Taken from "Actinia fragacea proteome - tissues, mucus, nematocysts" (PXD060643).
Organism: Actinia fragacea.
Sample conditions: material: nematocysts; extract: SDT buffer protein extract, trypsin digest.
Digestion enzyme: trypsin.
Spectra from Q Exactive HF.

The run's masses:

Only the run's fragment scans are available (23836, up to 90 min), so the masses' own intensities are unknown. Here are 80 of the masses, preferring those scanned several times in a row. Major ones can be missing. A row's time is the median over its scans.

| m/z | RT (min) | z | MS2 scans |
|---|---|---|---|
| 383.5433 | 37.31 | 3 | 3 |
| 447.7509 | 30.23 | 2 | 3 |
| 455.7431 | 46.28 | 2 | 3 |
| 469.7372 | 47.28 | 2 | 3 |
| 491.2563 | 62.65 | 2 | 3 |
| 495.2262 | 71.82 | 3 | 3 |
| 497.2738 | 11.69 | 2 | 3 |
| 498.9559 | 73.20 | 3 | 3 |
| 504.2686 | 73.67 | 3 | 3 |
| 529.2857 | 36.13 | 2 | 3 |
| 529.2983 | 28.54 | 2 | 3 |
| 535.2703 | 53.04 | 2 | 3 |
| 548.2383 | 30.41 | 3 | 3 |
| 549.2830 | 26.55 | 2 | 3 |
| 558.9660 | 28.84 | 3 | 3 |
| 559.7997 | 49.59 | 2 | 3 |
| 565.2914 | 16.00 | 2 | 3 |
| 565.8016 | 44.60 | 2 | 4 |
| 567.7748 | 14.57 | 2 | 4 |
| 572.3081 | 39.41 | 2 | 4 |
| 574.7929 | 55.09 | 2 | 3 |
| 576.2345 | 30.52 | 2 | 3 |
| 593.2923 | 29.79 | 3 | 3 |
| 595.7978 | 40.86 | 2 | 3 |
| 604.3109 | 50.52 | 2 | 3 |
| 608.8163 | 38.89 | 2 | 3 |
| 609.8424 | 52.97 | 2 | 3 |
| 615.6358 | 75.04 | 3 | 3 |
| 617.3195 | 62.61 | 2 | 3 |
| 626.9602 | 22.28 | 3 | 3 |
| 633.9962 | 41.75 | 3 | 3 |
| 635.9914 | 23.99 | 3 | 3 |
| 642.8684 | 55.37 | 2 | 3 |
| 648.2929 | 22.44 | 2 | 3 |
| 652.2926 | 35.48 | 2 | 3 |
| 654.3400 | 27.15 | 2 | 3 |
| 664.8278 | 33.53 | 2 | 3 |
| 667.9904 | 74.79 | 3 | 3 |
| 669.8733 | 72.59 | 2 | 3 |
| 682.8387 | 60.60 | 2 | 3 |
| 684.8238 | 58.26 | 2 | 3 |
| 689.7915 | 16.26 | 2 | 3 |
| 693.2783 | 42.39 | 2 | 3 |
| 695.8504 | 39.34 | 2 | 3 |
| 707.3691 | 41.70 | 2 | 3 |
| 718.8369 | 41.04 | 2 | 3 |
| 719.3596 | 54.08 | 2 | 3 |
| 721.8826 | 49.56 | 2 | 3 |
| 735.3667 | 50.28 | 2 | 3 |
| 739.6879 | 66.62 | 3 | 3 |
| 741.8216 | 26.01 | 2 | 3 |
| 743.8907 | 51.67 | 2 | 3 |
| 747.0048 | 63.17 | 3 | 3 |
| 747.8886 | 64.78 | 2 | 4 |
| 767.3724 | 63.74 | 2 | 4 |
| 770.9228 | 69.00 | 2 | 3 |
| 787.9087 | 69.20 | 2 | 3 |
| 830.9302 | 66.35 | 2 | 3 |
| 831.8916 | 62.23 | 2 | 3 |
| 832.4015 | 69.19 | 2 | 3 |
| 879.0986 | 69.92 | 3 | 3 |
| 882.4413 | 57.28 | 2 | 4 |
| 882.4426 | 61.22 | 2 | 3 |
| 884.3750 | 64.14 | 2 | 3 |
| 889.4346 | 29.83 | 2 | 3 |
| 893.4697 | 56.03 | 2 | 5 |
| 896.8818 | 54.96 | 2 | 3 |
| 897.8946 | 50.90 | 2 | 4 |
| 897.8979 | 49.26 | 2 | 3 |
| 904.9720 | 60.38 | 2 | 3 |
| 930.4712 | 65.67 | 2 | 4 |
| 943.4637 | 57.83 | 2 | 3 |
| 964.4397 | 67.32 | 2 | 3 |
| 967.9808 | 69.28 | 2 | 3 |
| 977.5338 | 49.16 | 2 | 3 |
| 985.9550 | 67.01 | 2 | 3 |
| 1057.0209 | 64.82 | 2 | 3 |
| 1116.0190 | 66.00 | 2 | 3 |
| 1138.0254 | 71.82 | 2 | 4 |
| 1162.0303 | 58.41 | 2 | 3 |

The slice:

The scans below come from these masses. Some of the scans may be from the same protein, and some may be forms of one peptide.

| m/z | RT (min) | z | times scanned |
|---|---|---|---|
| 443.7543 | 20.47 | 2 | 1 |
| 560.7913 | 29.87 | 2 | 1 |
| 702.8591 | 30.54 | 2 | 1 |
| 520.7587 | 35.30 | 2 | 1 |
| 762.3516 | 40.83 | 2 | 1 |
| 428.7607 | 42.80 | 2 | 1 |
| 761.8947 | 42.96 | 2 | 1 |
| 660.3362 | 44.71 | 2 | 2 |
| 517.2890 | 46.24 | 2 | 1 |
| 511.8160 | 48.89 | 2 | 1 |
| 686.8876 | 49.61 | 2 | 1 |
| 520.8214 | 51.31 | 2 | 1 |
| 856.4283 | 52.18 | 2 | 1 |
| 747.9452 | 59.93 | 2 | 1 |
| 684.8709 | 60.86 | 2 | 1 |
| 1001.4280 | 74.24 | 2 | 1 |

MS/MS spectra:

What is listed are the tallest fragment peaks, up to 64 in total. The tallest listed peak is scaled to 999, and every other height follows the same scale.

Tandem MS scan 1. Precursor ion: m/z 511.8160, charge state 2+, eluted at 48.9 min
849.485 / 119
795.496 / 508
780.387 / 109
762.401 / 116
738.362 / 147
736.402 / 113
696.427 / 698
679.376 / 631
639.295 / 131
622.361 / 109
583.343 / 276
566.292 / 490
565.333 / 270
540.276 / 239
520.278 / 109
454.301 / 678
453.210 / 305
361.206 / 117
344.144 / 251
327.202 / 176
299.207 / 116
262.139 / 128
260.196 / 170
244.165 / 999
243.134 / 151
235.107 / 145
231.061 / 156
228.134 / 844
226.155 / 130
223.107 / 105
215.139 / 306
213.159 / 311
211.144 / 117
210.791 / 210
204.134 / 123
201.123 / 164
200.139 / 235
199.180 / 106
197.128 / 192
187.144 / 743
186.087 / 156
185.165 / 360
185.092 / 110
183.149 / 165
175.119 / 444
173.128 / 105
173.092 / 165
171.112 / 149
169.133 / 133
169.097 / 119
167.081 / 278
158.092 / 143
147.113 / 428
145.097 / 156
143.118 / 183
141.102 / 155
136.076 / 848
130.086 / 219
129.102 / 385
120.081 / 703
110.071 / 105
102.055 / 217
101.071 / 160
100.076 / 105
Assignment: GGIVLEPLPK
Probability correct: 99%
Other contenders: -
Fragment ions:
m/z 147.113: y1
m/z 244.165: y2
m/z 454.301: y4
m/z 583.343: y5
m/z 696.427: y6
m/z 795.496: y7
m/z 228.134: b3
m/z 327.202: b4
m/z 129.102: y1-H2O
m/z 130.086: y1-NH3
m/z 226.155: y2-H2O
m/z 565.333: y5-H2O
m/z 200.139: a3
m/z 299.207: a4
m/z 102.055: imm E

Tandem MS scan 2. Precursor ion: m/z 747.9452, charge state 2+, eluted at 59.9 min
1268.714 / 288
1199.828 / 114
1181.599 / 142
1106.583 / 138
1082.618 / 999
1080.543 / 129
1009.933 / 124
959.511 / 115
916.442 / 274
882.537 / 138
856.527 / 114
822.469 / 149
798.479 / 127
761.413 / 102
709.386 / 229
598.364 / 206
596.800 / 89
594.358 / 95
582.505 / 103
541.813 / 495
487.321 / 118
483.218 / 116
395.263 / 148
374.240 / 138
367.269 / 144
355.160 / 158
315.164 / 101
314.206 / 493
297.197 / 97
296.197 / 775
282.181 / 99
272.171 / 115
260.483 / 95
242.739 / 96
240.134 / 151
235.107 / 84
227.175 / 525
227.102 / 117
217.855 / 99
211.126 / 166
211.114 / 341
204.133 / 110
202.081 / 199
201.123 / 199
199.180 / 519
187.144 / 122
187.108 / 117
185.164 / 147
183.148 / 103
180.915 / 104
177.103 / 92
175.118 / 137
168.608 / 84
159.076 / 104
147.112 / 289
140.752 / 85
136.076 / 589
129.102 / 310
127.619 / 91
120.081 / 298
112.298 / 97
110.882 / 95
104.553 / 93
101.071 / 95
Assignment: LLSVPEQQILLNK
Probability correct: 90%
Other contenders: -
Fragment ions:
m/z 147.112: y1
m/z 374.240: y3
m/z 487.321: y4
m/z 856.527: y7
m/z 1082.618: y9
m/z 541.813: y9^2
m/z 1268.714: y11
m/z 227.175: b2
m/z 314.206: b3
m/z 129.102: y1-H2O
m/z 296.197: b3-H2O
m/z 395.263: b4-H2O
m/z 199.180: a2
m/z 355.160: PEQ internal
m/z 483.218: PEQQ internal
m/z 709.386: PEQQIL internal
m/z 101.071: imm Q

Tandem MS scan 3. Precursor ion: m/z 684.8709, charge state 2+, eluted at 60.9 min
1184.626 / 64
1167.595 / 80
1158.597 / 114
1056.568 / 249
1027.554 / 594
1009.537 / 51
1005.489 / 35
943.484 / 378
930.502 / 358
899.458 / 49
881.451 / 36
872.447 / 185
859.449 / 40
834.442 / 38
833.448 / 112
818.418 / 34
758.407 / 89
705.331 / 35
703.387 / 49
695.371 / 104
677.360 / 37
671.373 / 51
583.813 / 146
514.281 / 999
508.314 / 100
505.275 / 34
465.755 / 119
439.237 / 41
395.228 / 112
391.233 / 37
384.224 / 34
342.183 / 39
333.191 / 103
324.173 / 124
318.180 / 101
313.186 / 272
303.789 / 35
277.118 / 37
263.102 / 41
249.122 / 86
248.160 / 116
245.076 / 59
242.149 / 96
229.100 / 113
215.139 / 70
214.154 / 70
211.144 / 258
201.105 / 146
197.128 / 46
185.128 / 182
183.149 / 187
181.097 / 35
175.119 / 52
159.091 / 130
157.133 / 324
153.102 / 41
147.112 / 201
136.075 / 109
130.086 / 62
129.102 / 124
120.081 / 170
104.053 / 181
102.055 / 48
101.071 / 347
Assignment: LPMPPGTAGTLWK
Probability correct: 99%
Other contenders: -
Fragment ions:
m/z 147.112: y1
m/z 333.191: y2
m/z 833.448: y8
m/z 930.502: y9
m/z 465.755: y9^2
m/z 1027.554: y10
m/z 514.281: y10^2
m/z 1158.597: y11
m/z 211.144: b2
m/z 342.183: b3
m/z 439.237: b4
m/z 129.102: y1-H2O
m/z 130.086: y1-NH3
m/z 1009.537: y10-H2O
m/z 505.275: y10-H2O^2
m/z 324.173: b3-H2O
m/z 183.149: a2
m/z 197.128: TL-H2O internal
m/z 201.105: PM-CO internal
m/z 215.139: TL internal
m/z 229.100: PM internal
m/z 104.053: imm M
m/z 159.091: imm W

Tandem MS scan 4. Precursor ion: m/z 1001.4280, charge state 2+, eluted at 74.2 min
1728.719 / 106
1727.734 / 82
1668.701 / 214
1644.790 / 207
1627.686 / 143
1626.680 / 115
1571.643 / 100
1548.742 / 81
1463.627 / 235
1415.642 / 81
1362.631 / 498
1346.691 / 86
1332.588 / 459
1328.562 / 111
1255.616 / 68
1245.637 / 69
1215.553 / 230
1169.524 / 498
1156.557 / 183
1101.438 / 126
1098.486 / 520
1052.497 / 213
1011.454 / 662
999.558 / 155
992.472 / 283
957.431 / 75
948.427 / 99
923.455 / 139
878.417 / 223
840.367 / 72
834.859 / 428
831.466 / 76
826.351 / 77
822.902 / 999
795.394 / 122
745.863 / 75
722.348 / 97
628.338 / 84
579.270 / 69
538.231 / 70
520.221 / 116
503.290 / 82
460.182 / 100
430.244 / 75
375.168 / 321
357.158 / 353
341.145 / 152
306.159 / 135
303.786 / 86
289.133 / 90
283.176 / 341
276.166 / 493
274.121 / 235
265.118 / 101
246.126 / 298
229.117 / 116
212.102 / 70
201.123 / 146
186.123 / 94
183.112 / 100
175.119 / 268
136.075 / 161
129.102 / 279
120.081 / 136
Assignment: C[Carbamidomethyl]LTYMYASPMGFTSDTR with an M+1 precursor
Probability correct: 90%
Other contenders: -
Fragment ions:
m/z 175.119: y1
m/z 276.166: y2
m/z 579.270: y5
m/z 1011.454: y9
m/z 1098.486: y10
m/z 1169.524: y11
m/z 1332.588: y12
m/z 1463.627: y13
m/z 1626.680: y14
m/z 1727.734: y15
m/z 274.121: b2
m/z 375.168: b3
m/z 538.231: b4
m/z 357.158: b3-H2O
m/z 520.221: b4-H2O
m/z 246.126: a2
m/z 265.118: TY internal
m/z 120.081: imm F
m/z 136.075: imm Y
m/z 1627.686: y14 iso1

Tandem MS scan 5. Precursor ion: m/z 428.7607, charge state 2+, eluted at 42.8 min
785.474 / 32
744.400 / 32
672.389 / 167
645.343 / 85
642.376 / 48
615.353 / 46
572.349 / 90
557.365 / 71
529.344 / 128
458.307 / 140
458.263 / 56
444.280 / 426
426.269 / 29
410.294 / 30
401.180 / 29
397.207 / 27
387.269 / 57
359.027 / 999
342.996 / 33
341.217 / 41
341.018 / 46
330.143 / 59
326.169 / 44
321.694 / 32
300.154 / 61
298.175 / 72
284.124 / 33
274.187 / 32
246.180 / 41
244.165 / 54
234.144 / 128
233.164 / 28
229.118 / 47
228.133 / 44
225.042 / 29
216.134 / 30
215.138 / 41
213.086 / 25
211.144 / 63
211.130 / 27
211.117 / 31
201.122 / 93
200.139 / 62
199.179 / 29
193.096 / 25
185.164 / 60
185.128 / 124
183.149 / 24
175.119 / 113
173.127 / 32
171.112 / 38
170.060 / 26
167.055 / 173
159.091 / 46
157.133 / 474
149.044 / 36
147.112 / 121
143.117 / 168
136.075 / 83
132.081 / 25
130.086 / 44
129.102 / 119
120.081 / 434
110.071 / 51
Assignment: ALDIPISK
Probability correct: 99%
Other contenders: -
Fragment ions:
m/z 147.112: y1
m/z 234.144: y2
m/z 444.280: y4
m/z 557.365: y5
m/z 672.389: y6
m/z 785.474: y7
m/z 185.128: b2
m/z 300.154: b3
m/z 129.102: y1-H2O
m/z 130.086: y1-NH3
m/z 216.134: y2-H2O
m/z 426.269: y4-H2O
m/z 157.133: a2
m/z 298.175: PIS internal
m/z 326.169: DIP internal

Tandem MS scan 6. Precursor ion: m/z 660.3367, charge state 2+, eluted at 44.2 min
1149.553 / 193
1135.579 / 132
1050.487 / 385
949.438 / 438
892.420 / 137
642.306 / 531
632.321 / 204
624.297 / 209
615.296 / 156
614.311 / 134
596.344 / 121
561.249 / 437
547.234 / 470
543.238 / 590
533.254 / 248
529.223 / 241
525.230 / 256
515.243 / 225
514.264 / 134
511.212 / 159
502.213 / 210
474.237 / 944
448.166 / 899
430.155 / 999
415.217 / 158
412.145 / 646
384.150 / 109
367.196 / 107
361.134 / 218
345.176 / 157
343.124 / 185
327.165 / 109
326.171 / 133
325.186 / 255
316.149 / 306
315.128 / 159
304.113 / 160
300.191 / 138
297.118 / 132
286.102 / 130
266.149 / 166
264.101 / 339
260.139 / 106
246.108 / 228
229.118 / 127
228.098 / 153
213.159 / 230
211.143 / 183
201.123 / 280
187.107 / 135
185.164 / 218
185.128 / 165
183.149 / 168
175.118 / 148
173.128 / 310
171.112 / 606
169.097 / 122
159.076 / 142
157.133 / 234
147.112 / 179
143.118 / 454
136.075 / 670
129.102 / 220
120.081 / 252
Assignment: AVVTGGTGYFGYK
Probability correct: 99%
Other contenders: -
Fragment ions:
m/z 147.112: y1
m/z 367.196: y3
m/z 514.264: y4
m/z 892.420: y8
m/z 949.438: y9
m/z 1050.487: y10
m/z 1149.553: y11
m/z 171.112: b2
m/z 129.102: y1-H2O
m/z 143.118: a2
m/z 300.191: VVT internal
m/z 120.081: imm F
m/z 136.075: imm Y

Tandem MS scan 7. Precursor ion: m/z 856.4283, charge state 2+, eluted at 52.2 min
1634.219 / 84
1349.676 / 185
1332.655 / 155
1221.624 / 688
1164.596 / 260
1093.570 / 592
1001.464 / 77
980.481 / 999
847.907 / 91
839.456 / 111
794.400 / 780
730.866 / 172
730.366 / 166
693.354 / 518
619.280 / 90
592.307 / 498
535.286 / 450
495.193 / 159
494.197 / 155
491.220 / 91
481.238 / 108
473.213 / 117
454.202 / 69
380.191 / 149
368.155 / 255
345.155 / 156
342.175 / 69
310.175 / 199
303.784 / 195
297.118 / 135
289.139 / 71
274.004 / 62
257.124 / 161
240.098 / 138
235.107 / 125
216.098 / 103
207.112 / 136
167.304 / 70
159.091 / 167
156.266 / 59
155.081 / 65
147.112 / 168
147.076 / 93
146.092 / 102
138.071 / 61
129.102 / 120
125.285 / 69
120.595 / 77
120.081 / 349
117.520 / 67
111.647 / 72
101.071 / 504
Assignment: FSQQGALWTTGPGAYK
Probability correct: 99%
Other contenders: -
Fragment ions:
m/z 147.112: y1
m/z 310.175: y2
m/z 535.286: y5
m/z 592.307: y6
m/z 693.354: y7
m/z 794.400: y8
m/z 980.481: y9
m/z 1093.570: y10
m/z 1164.596: y11
m/z 1221.624: y12
m/z 1349.676: y13
m/z 235.107: b2
m/z 491.220: b4
m/z 619.280: b6
m/z 129.102: y1-H2O
m/z 1332.655: y13-NH3
m/z 730.366: y14-H2O^2
m/z 730.866: y14-NH3^2
m/z 345.155: b3-H2O
m/z 473.213: b4-H2O
m/z 207.112: a2
m/z 847.907: precursor-NH3^2
m/z 155.081: GP internal
m/z 216.098: SQ internal
m/z 257.124: QQ internal
m/z 101.071: imm Q
m/z 120.081: imm F
m/z 159.091: imm W

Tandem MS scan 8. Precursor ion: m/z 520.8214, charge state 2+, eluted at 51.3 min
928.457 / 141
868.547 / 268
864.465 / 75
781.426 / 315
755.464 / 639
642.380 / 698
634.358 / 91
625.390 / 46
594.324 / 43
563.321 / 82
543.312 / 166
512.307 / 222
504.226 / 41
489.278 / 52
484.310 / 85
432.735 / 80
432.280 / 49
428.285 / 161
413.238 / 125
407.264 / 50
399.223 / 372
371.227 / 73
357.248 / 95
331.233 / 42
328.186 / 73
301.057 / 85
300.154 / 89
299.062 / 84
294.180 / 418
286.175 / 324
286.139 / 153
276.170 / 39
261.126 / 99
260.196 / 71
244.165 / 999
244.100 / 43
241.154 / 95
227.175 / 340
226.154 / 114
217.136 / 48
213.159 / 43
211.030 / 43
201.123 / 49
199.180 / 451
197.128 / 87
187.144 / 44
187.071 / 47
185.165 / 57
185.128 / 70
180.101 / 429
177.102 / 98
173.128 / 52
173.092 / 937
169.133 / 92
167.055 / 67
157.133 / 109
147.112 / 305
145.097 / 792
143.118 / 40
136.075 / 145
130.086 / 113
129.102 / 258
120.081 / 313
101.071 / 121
Assignment: TAIIVDALPK
Probability correct: 99%
Other contenders: -
Fragment ions:
m/z 147.112: y1
m/z 244.165: y2
m/z 357.248: y3
m/z 428.285: y4
m/z 543.312: y5
m/z 642.380: y6
m/z 755.464: y7
m/z 868.547: y8
m/z 173.092: b2
m/z 286.175: b3
m/z 129.102: y1-H2O
m/z 130.086: y1-NH3
m/z 226.154: y2-H2O
m/z 145.097: a2
m/z 512.307: precursor-NH3^2
m/z 157.133: AI-CO internal
m/z 185.128: AI internal
m/z 185.165: IV-CO internal
m/z 187.071: DA internal
m/z 199.180: II-CO internal
m/z 213.159: IV internal
m/z 227.175: II internal
m/z 286.139: VDA internal
m/z 300.154: DAL internal
m/z 328.186: IVD internal
m/z 399.223: IVDA internal
Looks chimeric with: IM[Oxidation]FAMTAIK (2+), giving y2 260.196, b2 261.126, y3 331.233, y4 432.280, y5 563.321, y6 634.358, y7 781.426, y8 928.457

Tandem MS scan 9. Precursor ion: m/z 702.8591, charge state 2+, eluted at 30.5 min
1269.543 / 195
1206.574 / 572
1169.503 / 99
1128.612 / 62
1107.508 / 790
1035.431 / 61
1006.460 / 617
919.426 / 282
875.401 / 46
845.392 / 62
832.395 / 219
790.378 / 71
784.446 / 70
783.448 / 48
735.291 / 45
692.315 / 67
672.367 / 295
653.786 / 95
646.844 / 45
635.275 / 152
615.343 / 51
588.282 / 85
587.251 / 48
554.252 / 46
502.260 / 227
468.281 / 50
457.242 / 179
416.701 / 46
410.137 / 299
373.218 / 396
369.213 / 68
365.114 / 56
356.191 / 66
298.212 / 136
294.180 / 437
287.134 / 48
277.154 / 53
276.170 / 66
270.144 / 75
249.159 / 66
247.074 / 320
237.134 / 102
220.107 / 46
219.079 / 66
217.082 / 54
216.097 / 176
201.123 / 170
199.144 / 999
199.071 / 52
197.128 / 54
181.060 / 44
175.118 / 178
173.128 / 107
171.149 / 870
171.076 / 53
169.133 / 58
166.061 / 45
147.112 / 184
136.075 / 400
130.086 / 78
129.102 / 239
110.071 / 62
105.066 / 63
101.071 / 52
Assignment: VVVTSSC[Carbamidomethyl]GIEPTR
Probability correct: 99%
Other contenders: -
Fragment ions:
m/z 175.118: y1
m/z 373.218: y3
m/z 502.260: y4
m/z 615.343: y5
m/z 672.367: y6
m/z 832.395: y7
m/z 416.701: y7^2
m/z 919.426: y8
m/z 1006.460: y9
m/z 1107.508: y10
m/z 554.252: y10^2
m/z 1206.574: y11
m/z 199.144: b2
m/z 298.212: b3
m/z 790.378: b8
m/z 356.191: y3-NH3
m/z 468.281: b5-H2O
m/z 171.149: a2
m/z 173.128: VT-CO internal
m/z 201.123: VT internal
Looks chimeric with: SQANQPVLPHC[Carbamidomethyl]VSC[Carbamidomethyl]EQPR (3+), giving b2 216.097, b3 287.134, y7 875.401, y8 1035.431, y10 1269.543

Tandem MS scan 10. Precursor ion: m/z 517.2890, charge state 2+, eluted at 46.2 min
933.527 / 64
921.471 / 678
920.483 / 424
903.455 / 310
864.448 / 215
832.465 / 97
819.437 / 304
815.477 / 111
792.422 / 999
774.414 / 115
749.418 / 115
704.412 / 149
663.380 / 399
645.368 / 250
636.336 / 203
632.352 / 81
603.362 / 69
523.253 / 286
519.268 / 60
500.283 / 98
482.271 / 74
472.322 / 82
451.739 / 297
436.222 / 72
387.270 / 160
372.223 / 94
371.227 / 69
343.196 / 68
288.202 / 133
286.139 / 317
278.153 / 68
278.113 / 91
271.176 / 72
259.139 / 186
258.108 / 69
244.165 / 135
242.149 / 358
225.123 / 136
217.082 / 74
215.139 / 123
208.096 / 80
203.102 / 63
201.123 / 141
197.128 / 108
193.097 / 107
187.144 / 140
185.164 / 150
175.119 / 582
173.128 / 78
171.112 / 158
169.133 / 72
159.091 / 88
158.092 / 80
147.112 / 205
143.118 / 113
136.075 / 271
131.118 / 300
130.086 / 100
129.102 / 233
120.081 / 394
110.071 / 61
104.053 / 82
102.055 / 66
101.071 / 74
Assignment: LTDTMIALR
Probability correct: 99%
Other contenders: -
Fragment ions:
m/z 175.119: y1
m/z 288.202: y2
m/z 472.322: y4
m/z 603.362: y5
m/z 704.412: y6
m/z 819.437: y7
m/z 920.483: y8
m/z 215.139: b2
m/z 158.092: y1-NH3
m/z 271.176: y2-NH3
m/z 903.455: y8-NH3
m/z 451.739: y8-H2O^2
m/z 197.128: b2-H2O
m/z 187.144: a2
m/z 104.053: imm M

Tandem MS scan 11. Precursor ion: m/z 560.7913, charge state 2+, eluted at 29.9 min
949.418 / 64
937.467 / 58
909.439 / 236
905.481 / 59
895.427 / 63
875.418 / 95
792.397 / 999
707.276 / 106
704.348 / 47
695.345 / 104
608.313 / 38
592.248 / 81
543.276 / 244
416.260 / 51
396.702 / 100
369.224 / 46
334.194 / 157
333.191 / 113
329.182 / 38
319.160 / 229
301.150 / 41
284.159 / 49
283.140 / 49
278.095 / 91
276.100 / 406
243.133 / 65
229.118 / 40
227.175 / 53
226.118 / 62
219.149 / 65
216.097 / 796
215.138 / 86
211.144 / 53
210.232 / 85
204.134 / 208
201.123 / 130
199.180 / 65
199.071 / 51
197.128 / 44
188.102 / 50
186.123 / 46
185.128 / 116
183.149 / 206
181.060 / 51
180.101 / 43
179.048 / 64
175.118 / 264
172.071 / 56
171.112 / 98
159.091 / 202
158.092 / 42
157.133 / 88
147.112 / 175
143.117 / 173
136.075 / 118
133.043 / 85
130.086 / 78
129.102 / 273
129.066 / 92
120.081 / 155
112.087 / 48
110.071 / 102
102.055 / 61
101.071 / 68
Assignment: TNIPSNTAFR
Probability correct: 99%
Other contenders: -
Fragment ions:
m/z 175.118: y1
m/z 608.313: y5
m/z 695.345: y6
m/z 792.397: y7
m/z 396.702: y7^2
m/z 905.481: y8
m/z 216.097: b2
m/z 329.182: b3
m/z 158.092: y1-NH3
m/z 199.071: b2-NH3
m/z 188.102: a2
m/z 112.087: imm R-NH3
m/z 120.081: imm F

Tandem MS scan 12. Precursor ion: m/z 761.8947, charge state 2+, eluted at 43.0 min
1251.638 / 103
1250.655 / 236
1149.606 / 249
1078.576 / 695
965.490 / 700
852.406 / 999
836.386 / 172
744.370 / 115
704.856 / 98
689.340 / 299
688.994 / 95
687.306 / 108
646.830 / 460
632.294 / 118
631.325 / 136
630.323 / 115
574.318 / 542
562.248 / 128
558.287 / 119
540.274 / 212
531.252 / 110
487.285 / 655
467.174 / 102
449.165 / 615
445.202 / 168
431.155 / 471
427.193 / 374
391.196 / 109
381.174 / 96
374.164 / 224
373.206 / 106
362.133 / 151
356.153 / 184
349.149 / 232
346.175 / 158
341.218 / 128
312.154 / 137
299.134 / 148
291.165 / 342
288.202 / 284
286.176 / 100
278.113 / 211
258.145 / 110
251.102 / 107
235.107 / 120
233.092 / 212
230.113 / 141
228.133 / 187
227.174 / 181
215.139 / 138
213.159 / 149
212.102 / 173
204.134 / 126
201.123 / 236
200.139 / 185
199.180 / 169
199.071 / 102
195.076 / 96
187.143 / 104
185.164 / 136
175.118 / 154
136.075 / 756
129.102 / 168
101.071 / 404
Assignment: GSQTALIYDSPVSGK
Probability correct: 99%
Other contenders: -
Fragment ions:
m/z 204.134: y2
m/z 291.165: y3
m/z 487.285: y5
m/z 574.318: y6
m/z 689.340: y7
m/z 852.406: y8
m/z 965.490: y9
m/z 1078.576: y10
m/z 1149.606: y11
m/z 1250.655: y12
m/z 374.164: b4
m/z 445.202: b5
m/z 558.287: b6
m/z 129.102: y1-H2O
m/z 373.206: y4-NH3
m/z 356.153: b4-H2O
m/z 427.193: b5-H2O
m/z 540.274: b6-H2O
m/z 199.180: LI-CO internal
m/z 212.102: QT-H2O internal
m/z 227.174: LI internal
m/z 230.113: QT internal
m/z 286.176: TAL internal
m/z 101.071: imm Q
m/z 136.075: imm Y

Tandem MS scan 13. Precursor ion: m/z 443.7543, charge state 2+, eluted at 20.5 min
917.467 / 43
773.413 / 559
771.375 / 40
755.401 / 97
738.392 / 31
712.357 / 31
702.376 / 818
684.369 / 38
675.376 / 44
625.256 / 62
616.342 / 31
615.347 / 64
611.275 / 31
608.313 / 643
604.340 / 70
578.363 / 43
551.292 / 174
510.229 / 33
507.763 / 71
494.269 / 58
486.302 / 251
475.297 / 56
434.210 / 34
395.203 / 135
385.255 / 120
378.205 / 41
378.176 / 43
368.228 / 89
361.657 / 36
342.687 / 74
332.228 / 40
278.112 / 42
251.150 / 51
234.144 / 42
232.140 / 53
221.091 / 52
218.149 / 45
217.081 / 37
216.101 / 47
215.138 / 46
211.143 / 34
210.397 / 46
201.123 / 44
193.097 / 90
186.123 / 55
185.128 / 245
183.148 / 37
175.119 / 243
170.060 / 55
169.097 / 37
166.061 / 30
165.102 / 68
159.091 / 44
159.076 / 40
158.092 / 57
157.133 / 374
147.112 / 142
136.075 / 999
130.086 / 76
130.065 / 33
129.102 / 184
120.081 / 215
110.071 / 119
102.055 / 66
Assignment: IASETPLR
Probability correct: 99%
Other contenders: -
Fragment ions:
m/z 175.119: y1
m/z 385.255: y3
m/z 486.302: y4
m/z 615.347: y5
m/z 702.376: y6
m/z 773.413: y7
m/z 185.128: b2
m/z 158.092: y1-NH3
m/z 368.228: y3-NH3
m/z 684.369: y6-H2O
m/z 342.687: y6-H2O^2
m/z 755.401: y7-H2O
m/z 378.205: y7-H2O^2
m/z 157.133: a2
m/z 159.076: AS internal
m/z 183.148: PL-CO internal
m/z 211.143: PL internal
m/z 217.081: SE internal
m/z 102.055: imm E

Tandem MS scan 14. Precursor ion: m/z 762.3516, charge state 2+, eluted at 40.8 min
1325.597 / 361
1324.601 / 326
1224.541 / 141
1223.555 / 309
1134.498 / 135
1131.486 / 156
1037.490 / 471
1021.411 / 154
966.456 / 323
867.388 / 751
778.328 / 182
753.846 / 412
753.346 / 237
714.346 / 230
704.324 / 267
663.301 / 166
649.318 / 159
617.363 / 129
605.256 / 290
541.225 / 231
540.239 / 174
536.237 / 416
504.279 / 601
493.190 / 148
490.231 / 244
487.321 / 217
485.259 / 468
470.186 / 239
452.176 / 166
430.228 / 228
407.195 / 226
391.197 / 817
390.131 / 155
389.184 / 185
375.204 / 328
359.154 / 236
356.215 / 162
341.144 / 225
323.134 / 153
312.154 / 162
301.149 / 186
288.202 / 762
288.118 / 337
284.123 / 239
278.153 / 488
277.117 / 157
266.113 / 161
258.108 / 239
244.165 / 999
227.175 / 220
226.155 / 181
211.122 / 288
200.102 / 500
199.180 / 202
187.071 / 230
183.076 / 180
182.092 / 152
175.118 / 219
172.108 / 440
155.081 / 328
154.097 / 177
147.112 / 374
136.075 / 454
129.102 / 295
Assignment: QATGEAVYVDDMPK
Probability correct: 90%
Other contenders: -
Fragment ions:
m/z 147.112: y1
m/z 244.165: y2
m/z 375.204: y3
m/z 490.231: y4
m/z 605.256: y5
m/z 704.324: y6
m/z 867.388: y7
m/z 966.456: y8
m/z 1037.490: y9
m/z 1223.555: y11
m/z 1324.601: y12
m/z 200.102: b2
m/z 301.149: b3
m/z 129.102: y1-H2O
m/z 226.155: y2-H2O
m/z 182.092: b2-H2O
m/z 183.076: b2-NH3
m/z 284.123: b3-NH3
m/z 341.144: b4-NH3
m/z 470.186: b5-NH3
m/z 540.239: b6-H2O
m/z 541.225: b6-NH3
m/z 1131.486: b11-H2O
m/z 172.108: a2
m/z 753.346: precursor-H2O^2
m/z 753.846: precursor-NH3^2
m/z 187.071: GE internal
m/z 258.108: GEA internal
m/z 288.118: TGE internal
m/z 359.154: ATGE internal
m/z 493.190: YVDD internal
m/z 136.075: imm Y
m/z 1325.597: y12 iso1

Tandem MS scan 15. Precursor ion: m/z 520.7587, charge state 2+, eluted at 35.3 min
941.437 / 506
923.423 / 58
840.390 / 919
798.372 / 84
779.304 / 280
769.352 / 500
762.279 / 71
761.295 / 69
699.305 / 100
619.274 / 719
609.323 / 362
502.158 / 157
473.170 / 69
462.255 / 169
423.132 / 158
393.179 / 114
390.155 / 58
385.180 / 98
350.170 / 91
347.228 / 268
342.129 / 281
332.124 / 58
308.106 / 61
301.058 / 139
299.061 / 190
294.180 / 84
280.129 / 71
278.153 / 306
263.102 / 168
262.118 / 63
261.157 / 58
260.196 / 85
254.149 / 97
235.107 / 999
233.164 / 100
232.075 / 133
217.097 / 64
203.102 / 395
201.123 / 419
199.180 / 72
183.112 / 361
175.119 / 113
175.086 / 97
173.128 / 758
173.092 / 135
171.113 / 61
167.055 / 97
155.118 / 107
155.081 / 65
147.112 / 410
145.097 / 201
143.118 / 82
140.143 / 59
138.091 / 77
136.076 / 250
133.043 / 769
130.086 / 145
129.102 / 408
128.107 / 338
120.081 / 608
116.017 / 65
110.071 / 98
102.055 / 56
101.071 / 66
Assignment: VTAC[Carbamidomethyl]FDSLK
Probability correct: 99%
Other contenders: -
Fragment ions:
m/z 147.112: y1
m/z 260.196: y2
m/z 347.228: y3
m/z 462.255: y4
m/z 609.323: y5
m/z 769.352: y6
m/z 385.180: y6^2
m/z 840.390: y7
m/z 941.437: y8
m/z 201.123: b2
m/z 129.102: y1-H2O
m/z 130.086: y1-NH3
m/z 923.423: y8-H2O
m/z 183.112: b2-H2O
m/z 254.149: b3-H2O
m/z 173.128: a2
m/z 145.097: TA-CO internal
m/z 155.081: TA-H2O internal
m/z 173.092: TA internal
m/z 232.075: AC[Carbamidomethyl] internal
m/z 308.106: C[Carbamidomethyl]F internal
m/z 120.081: imm F
m/z 133.043: imm C(cam)
Looks chimeric with: DFC[Carbamidomethyl]PEDMK (2+), giving b2 263.102, y2 278.153, y3 393.179, b3 423.132, y5 619.274, y6 779.304

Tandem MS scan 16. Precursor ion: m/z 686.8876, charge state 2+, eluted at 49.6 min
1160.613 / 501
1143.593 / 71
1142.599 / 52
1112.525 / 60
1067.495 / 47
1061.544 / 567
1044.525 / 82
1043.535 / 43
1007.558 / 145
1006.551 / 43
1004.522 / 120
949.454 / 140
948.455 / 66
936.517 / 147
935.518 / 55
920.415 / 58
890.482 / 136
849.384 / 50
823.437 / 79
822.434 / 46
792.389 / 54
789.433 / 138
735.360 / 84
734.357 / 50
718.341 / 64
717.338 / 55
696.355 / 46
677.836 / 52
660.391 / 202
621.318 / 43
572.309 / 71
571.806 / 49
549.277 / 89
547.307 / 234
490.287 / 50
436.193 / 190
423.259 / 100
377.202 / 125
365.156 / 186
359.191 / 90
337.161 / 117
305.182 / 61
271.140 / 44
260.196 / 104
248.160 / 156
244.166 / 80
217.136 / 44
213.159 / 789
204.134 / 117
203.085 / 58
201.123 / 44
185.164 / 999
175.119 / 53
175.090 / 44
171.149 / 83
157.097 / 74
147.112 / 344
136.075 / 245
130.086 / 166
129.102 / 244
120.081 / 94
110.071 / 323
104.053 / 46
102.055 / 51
Assignment: LVVGNTEIGIETK
Probability correct: 50%
Other contenders: LVVGNTELGIETK, probability 50%
The sequence fits with Ile and with Leu.
Fragment ions for the leading candidate:
m/z 147.112: y1
m/z 248.160: y2
m/z 377.202: y3
m/z 490.287: y4
m/z 547.307: y5
m/z 660.391: y6
m/z 789.433: y7
m/z 890.482: y8
m/z 1004.522: y9
m/z 1061.544: y10
m/z 1160.613: y11
m/z 213.159: b2
m/z 129.102: y1-H2O
m/z 130.086: y1-NH3
m/z 359.191: y3-H2O
m/z 1043.535: y10-H2O
m/z 1044.525: y10-NH3
m/z 1142.599: y11-H2O
m/z 1143.593: y11-NH3
m/z 571.806: y11-H2O^2
m/z 696.355: b7-NH3
m/z 185.164: a2
m/z 157.097: VG internal
m/z 271.140: VGN internal
m/z 102.055: imm E

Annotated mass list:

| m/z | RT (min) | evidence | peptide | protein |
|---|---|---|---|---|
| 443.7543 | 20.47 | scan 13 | IASETPLR | Calcium-regulated heat stable protein 1-like (A0A6P8HT92) |
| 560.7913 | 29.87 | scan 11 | TNIPSNTAFR | Xanthine dehydrogenase/oxidase-like (A0A6P8HRR6) |
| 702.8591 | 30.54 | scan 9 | VVVTSSC[Carbamidomethyl]GIEPTR | Acyl-CoA synthetase short-chain family member 3, mitochondrial (A0A6P8H0F5) |
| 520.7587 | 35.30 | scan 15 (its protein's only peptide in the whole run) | VTAC[Carbamidomethyl]FDSLK | Muscleblind-like protein 3 isoform X1 (A0A6P8HG09) (rests on one peptide) |
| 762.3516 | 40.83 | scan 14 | QATGEAVYVDDMPK | Xanthine dehydrogenase/oxidase-like (A0A6P8HRR6) |
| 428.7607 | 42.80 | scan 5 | ALDIPISK | Xanthine dehydrogenase/oxidase-like (A0A6P8HRR6) |
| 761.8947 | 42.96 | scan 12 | GSQTALIYDSPVSGK | Acyl-CoA synthetase short-chain family member 3, mitochondrial (A0A6P8H0F5) |
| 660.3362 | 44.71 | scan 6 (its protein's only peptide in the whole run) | AVVTGGTGYFGYK | Short-chain dehydrogenase/reductase family 42E member 1-like (A0A6P8I897) (rests on one peptide) |
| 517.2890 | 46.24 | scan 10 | LTDTMIALR | Transient receptor potential cation channel subfamily A member 1-like (A0A6P8J5B5) |
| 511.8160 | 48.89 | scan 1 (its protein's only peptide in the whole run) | GGIVLEPLPK | Immunoglobulin superfamily member 10-like (A0A6P8HGN9) (rests on one peptide) |
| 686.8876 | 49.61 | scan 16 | LVVGNTEIGIETK (I or L uncertain) | Xanthine dehydrogenase/oxidase-like (A0A6P8HRR6) |
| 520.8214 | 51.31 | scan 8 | TAIIVDALPK | Acyl-CoA synthetase short-chain family member 3, mitochondrial (A0A6P8H0F5) |
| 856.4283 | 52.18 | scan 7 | FSQQGALWTTGPGAYK | Xanthine dehydrogenase/oxidase-like (A0A6P8HRR6) |
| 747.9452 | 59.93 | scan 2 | LLSVPEQQILLNK | Transient receptor potential cation channel subfamily A member 1-like (A0A6P8J5B5) |
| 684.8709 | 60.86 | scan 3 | LPMPPGTAGTLWK | Acyl-CoA synthetase short-chain family member 3, mitochondrial (A0A6P8H0F5) |
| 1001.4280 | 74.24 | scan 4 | C[Carbamidomethyl]LTYMYASPMGFTSDTR with an M+1 precursor | Amine oxidase (A0A6P8J5B0) |

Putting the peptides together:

- Scans 2 and 10: 2 peptides of Transient receptor potential cation channel subfamily A member 1-like (LOC116308920, A0A6P8J5B5, Actinia tenebrosa). These scans cover residues 385-397 and 488-496 of its 915 residues.
- Scans 3, 8, 9 and 12: 4 peptides of Acyl-CoA synthetase short-chain family member 3, mitochondrial (LOC116286480, A0A6P8H0F5, Actinia tenebrosa). These scans cover residues 126-140, 218-230, 505-517 and 634-643 of its 691 residues.
- Scans 5, 7, 11, 14 and 16: 5 peptides of Xanthine dehydrogenase/oxidase-like (LOC116292241, A0A6P8HRR6, Actinia tenebrosa). These scans cover residues 208-220, 541-554, 860-869, 1010-1017 and 1170-1185 of its 1285 residues.